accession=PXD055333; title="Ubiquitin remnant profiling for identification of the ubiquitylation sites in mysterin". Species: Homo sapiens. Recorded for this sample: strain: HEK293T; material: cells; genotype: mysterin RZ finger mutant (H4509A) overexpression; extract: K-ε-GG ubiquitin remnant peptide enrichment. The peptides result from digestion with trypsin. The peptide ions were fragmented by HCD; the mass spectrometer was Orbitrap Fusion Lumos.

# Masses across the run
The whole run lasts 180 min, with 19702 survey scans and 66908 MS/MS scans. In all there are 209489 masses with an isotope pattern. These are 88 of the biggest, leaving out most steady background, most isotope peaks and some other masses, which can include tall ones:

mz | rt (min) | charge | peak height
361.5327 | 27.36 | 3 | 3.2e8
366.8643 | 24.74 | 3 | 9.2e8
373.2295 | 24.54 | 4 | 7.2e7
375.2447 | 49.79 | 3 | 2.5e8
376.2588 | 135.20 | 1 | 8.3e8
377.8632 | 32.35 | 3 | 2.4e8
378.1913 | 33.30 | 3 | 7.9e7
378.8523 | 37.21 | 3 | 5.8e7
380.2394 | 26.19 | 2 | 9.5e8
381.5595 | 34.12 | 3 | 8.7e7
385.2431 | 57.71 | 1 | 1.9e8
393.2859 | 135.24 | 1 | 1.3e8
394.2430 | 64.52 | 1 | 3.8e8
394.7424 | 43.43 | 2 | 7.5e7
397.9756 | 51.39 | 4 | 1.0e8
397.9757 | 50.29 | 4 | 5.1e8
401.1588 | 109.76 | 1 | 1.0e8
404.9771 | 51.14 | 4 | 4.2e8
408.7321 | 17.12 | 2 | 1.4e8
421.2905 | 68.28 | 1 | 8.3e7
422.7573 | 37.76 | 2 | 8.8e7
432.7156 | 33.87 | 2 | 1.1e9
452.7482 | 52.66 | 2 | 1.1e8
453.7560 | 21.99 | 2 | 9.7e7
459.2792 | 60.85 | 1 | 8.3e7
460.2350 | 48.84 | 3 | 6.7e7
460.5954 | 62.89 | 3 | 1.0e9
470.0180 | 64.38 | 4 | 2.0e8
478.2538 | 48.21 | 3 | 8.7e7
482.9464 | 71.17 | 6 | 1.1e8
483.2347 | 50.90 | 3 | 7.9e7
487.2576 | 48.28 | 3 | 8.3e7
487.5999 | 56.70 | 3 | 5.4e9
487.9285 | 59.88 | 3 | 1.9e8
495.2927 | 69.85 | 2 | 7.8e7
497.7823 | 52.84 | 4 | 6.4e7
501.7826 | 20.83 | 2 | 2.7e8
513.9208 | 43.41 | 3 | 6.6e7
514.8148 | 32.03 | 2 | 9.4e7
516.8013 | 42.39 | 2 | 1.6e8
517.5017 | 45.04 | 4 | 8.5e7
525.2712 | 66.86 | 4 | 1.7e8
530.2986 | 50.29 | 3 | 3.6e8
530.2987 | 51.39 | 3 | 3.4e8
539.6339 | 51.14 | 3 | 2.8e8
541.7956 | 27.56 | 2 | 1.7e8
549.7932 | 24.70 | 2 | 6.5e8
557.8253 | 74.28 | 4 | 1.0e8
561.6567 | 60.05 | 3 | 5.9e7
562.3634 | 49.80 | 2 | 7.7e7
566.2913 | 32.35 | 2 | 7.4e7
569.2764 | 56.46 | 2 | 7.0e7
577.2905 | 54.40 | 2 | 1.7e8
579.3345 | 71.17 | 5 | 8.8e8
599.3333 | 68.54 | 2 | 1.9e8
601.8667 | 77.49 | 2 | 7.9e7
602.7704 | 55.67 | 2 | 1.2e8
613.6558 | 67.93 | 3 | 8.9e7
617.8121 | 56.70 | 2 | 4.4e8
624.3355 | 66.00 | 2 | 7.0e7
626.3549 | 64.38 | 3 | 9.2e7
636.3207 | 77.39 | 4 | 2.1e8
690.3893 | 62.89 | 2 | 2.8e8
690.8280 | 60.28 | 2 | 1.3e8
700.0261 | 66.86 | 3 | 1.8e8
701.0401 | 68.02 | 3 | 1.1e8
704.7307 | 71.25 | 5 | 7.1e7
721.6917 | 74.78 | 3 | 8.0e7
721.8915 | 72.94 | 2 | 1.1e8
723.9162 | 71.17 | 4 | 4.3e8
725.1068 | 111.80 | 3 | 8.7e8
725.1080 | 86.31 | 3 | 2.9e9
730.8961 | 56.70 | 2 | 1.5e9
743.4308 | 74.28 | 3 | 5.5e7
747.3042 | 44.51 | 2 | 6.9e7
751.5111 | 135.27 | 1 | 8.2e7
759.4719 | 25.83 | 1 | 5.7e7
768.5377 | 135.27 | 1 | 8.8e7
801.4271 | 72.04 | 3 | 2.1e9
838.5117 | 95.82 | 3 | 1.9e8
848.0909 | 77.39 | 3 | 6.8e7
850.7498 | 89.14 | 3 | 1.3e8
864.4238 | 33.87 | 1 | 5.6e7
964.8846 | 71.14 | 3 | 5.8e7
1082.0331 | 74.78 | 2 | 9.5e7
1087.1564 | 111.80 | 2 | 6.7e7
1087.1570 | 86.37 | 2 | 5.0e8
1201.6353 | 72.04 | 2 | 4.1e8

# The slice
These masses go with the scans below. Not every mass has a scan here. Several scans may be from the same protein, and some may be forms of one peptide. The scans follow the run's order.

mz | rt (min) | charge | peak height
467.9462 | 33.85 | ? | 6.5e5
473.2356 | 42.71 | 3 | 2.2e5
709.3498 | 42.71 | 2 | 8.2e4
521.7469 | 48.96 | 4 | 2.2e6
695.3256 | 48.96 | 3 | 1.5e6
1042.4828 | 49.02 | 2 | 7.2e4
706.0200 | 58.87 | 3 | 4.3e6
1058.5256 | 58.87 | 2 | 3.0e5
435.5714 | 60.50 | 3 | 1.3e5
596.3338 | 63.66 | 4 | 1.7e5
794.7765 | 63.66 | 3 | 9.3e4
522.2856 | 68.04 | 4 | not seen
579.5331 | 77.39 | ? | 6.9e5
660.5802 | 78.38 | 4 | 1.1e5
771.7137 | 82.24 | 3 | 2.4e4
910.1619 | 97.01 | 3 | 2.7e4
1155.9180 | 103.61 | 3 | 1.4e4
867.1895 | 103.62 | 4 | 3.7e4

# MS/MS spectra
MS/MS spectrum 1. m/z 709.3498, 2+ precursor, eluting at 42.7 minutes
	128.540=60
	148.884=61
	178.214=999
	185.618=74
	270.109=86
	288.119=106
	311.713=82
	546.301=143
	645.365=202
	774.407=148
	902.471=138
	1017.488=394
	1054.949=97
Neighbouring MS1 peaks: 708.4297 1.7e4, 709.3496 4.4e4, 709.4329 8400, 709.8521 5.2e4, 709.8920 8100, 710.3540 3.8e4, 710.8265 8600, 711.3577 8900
Peptide call: ATDLDQEVK(+114.04)ER (prob. 99%)
Marked peaks: 1017.488 y7, 645.365 y4, 774.407 y5, 546.301 y3, 902.471 y6, 288.119 b3, 270.109 b3-H2O

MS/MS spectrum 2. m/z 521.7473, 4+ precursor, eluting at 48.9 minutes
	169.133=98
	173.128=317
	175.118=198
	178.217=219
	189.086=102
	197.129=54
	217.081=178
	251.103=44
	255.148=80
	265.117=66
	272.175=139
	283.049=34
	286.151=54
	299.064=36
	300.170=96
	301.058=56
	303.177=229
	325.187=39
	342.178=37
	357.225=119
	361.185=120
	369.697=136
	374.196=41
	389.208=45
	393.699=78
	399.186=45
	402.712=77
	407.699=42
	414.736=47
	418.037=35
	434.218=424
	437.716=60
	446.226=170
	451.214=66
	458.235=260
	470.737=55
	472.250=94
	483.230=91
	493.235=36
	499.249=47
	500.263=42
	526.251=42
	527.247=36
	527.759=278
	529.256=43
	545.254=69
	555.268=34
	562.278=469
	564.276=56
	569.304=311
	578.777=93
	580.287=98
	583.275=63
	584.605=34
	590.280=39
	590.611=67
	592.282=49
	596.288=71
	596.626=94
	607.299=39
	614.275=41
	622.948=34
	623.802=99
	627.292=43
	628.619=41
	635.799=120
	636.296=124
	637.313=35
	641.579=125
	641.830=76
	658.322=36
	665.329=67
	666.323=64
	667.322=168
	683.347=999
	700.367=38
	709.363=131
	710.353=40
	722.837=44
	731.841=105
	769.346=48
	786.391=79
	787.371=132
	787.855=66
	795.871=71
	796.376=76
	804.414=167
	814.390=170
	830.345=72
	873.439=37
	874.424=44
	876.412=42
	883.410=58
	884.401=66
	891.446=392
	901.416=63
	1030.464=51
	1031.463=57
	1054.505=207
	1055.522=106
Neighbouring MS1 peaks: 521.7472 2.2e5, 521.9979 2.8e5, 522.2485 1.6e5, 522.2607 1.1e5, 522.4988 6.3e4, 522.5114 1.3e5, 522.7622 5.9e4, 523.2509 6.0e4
Peptide call: SIRPDNMSEYSK(+114.04)QMQR (prob. 99%)
Marked peaks: 683.347 b6, 562.278 y4, 434.218 y3, 891.446 y6, 173.128 a2, 569.304 b5, 527.759 y7++, 458.235 internal-SK(+114.04)Q, 303.177 y2, 1054.505 y7, 175.118 y1, 217.081 internal-SE, 814.390 b7, 446.226 y6++, 804.414 y5, 636.296 y9++ iso1, 635.799 y9++, 357.225 b3, 189.086 internal-SE-CO, 483.230 internal-RPDN, 786.391 a7, 402.712 y5++, 796.376 b7-H2O, 545.254 y4-NH3, 665.329 b6-H2O, 884.401 b8-NH3, 451.214 b8++, 666.323 y15+++, 583.275 y8-H2O++, 901.416 b8, 437.716 y6-NH3++, 883.410 b8-H2O, 1031.463 b9 iso1, 286.151 y2-NH3, 1030.464 b9, 592.282 y8++, 399.186 b7-NH3++, 874.424 y6-NH3, 251.103 internal-YS, 627.292 y9-NH3++, 407.699 b7++, 628.619 y14+++, 342.178 b6++, 873.439 y6-H2O

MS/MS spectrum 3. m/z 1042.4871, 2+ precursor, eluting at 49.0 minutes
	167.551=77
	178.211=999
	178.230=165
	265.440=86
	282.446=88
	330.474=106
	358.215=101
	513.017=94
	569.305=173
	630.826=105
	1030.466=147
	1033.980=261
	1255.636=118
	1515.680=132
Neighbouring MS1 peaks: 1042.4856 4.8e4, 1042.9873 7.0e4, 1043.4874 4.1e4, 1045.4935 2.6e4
Peptide call: SIRPDNMSEYSK(+114.04)QMQR (prob. 60%); or something unlisted (prob. 40%)
Marked peaks: 1033.980 precursor-NH3++, 569.305 b5, 1030.466 b9, 1515.680 y11

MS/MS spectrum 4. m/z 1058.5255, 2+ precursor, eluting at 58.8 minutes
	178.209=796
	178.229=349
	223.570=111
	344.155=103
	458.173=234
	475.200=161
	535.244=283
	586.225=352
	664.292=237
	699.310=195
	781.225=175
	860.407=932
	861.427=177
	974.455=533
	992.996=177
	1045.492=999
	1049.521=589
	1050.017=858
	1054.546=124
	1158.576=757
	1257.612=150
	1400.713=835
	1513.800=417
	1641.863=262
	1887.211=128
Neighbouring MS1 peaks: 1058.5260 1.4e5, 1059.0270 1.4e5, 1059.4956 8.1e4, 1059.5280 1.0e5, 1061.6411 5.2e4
Peptide call: QMSGAQIK(+114.04)IANPVEGSTDR (prob. 99%)
Marked peaks: 1045.492 y10, 860.407 y8, 1050.017 precursor-NH3++, 1400.713 y12, 1158.576 y11, 1049.521 precursor-H2O++, 974.455 y9, 1513.800 y13, 586.225 b6-NH3, 535.244 y5, 1641.863 y14, 664.292 y6, 458.173 b5-NH3, 699.310 b7-NH3, 475.200 b5, 1054.546 b9-NH3, 344.155 internal-SGAQ

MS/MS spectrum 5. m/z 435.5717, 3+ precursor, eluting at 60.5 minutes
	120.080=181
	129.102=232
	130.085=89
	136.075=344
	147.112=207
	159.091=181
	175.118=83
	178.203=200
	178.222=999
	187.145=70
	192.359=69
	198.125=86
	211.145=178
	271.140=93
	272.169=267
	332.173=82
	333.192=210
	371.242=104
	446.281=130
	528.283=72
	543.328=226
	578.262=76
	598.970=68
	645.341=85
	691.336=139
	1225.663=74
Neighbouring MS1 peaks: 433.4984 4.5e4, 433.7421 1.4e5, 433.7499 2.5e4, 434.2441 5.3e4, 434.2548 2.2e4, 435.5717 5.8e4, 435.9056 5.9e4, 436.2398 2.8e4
Peptide call: YK(+114.04)GDLAPLWK (prob. 99%)
Marked peaks: 136.075 immonium Y, 272.169 y4++, 129.102 y1-H2O, 543.328 y4, 333.192 y2, 147.112 y1, 159.091 immonium W, 211.145 internal-PL, 691.336 b5, 446.281 y3, 130.085 y1-NH3, 578.262 b4

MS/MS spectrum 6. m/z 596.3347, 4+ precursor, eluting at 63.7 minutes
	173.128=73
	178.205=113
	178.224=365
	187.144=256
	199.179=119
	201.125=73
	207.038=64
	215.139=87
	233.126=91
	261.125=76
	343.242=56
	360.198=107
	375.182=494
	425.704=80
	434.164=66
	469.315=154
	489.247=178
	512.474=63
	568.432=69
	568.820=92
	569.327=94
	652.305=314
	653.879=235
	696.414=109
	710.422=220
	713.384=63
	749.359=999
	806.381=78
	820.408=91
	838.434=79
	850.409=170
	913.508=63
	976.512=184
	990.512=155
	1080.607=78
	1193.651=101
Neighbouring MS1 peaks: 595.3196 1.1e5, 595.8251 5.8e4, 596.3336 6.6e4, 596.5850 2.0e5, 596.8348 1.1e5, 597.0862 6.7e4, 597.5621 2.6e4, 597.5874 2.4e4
Peptide call: LLK(+114.04)AGAKPDQIGIITPYEGQR (prob. 85%); or LLKAGAK(+114.04)PDQIGIITPYEGQR (prob. 5%)
Marked peaks, assuming the first: 749.359 y6, 375.182 y6++, 652.305 y5, 187.144 internal-IT-CO, 653.879 b12++, 710.422 b13++, 489.247 y4, 850.409 y7, 469.315 b3, 199.179 a2, 360.198 y3, 569.327 b10++ iso1, 568.820 b10++, 215.139 internal-IT, 425.704 y7++, 261.125 internal-PY

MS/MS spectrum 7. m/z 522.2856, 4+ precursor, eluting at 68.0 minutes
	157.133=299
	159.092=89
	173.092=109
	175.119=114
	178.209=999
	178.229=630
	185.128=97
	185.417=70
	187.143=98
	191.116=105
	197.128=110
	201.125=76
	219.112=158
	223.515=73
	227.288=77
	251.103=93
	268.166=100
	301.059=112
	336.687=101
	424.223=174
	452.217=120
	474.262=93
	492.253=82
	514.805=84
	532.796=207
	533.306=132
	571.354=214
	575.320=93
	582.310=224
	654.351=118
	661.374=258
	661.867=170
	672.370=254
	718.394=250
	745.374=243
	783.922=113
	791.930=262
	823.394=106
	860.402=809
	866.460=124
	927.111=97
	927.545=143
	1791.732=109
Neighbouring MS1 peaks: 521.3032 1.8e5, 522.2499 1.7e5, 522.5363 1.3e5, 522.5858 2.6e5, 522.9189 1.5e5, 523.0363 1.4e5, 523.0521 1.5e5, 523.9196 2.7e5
Peptide call: ATLAFFNSAVHNK(+114.04)PSLVR (prob. 99%)
Marked peaks: 791.930 y13++, 661.374 y11++, 672.370 y17+++, 718.394 y12++, 571.354 y5, 532.796 y8++, 927.545 y7, 175.119 y1, 173.092 b2, 268.166 b3-H2O

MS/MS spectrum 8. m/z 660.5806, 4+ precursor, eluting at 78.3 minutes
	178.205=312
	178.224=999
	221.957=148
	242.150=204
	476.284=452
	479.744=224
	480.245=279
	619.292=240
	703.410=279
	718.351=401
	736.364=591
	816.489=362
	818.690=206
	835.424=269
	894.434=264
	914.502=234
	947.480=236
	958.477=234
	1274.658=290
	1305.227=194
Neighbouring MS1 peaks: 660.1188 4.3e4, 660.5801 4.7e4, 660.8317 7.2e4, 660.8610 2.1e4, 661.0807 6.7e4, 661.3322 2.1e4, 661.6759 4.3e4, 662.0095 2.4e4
Peptide call: HPSVESVVQC(+57.02)EIDEDVIQVSK(+114.04)K (prob. 90%)
Marked peaks: 736.364 b7, 476.284 y3, 718.351 b7-H2O, 816.489 y6, 1274.658 y10, 703.410 y5, 835.424 b8, 894.434 y14-NH3++, 619.292 b6-H2O, 242.150 internal-IQ

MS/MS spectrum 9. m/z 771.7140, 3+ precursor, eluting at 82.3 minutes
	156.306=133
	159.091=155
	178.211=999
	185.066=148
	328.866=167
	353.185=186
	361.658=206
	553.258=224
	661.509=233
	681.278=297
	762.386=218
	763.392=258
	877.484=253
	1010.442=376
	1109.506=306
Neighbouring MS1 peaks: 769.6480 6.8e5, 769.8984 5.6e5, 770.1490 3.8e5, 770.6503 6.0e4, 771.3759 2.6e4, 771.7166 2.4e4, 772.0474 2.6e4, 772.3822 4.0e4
Peptide call: VK(+114.04)EYQVETIVDTLC(+57.02)TNMR (prob. 60%); or something unlisted (prob. 40%)
Marked peaks: 1010.442 y8, 1109.506 y9, 681.278 y5, 762.386 b5

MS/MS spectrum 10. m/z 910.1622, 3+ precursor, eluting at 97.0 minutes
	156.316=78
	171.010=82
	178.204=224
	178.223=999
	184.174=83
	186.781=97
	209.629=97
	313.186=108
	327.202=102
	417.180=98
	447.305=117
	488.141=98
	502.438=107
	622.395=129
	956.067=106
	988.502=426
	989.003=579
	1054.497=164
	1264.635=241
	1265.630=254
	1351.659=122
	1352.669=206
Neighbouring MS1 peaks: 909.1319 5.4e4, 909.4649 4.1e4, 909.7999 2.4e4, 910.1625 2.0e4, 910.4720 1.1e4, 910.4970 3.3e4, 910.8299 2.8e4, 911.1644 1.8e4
Peptide call: AVAALLTIPEVGK(+114.04)SPIMADFSSQIR (prob. 60%); or something unlisted (prob. 40%)
Marked peaks: 989.003 y17++ iso1, 988.502 y17++, 1265.630 y11 iso1, 1264.635 y11, 1054.497 y9, 622.395 b7-H2O, 1351.659 y12, 313.186 b4

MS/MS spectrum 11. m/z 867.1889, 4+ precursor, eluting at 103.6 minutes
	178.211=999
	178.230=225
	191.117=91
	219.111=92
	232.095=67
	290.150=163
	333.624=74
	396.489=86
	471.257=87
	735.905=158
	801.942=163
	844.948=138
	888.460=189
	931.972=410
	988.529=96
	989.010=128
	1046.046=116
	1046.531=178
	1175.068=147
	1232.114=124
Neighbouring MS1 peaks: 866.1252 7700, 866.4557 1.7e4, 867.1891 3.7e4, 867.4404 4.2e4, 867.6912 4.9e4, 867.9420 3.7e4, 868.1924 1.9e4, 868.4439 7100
Peptide call: AFAMIIDK(+114.04)LEEDISSSMTNSTAASRPPVTLR (prob. 90%)
Marked peaks: 931.972 y18++, 888.460 y17++, 290.150 b3, 735.905 y14++, 1175.068 y22++, 844.948 y16++, 1046.046 y20++, 988.529 y19++, 219.111 b2, 191.117 a2, 471.257 internal-IDK(+114.04)

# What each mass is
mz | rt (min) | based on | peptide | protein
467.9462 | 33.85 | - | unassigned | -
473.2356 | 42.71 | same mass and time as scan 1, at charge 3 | ATDLDQEVK(+114.04)ER | CAND2
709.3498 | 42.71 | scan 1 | ATDLDQEVK(+114.04)ER | CAND2
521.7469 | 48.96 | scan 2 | SIRPDNMSEYSK(+114.04)QMQR | HDAC1 (or a close relative)
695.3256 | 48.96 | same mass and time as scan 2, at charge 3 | SIRPDNMSEYSK(+114.04)QMQR | HDAC1 (or a close relative)
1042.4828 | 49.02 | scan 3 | SIRPDNMSEYSK(+114.04)QMQR (uncertain) | HDAC1 (or a close relative), if the peptide is right
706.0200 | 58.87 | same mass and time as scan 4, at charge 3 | QMSGAQIK(+114.04)IANPVEGSTDR | PCBP2
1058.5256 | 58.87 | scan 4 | QMSGAQIK(+114.04)IANPVEGSTDR | PCBP2
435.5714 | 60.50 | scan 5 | YK(+114.04)GDLAPLWK | UPF1
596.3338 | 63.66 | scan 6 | LLK(+114.04)AGAKPDQIGIITPYEGQR (site uncertain) | UPF1
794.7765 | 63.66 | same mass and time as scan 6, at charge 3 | LLK(+114.04)AGAKPDQIGIITPYEGQR (site uncertain) | UPF1
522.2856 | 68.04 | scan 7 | ATLAFFNSAVHNK(+114.04)PSLVR | CAND2
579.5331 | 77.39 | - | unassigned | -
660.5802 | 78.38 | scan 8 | HPSVESVVQC(+57.02)EIDEDVIQVSK(+114.04)K | SRM
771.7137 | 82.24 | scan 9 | VK(+114.04)EYQVETIVDTLC(+57.02)TNMR (uncertain) | CAND2, if the peptide is right
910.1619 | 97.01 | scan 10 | AVAALLTIPEVGK(+114.04)SPIMADFSSQIR (uncertain) | CAND2, if the peptide is right
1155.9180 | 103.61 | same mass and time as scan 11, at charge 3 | AFAMIIDK(+114.04)LEEDISSSMTNSTAASRPPVTLR | PCBP2
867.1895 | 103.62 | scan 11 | AFAMIIDK(+114.04)LEEDISSSMTNSTAASRPPVTLR | PCBP2

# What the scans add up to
- Scans 1 and 7: 2 peptides of Cullin-associated NEDD8-dissociated protein 2 (CAND2, O75155). These scans cover residues 580-590 and 1030-1047 of its 1236 residues. Scans 9 and 10 may belong here too.
- Scans 4 and 11: 2 peptides of Poly(rC)-binding protein 2 (PCBP2, Q15366). These scans cover residues 71-101 and 315-333 of its 365 residues.
- Scans 5 and 6: 2 peptides of Regulator of nonsense transcripts 1 (UPF1, Q92900). These scans cover residues 377-386 and 791-811 of its 1129 residues.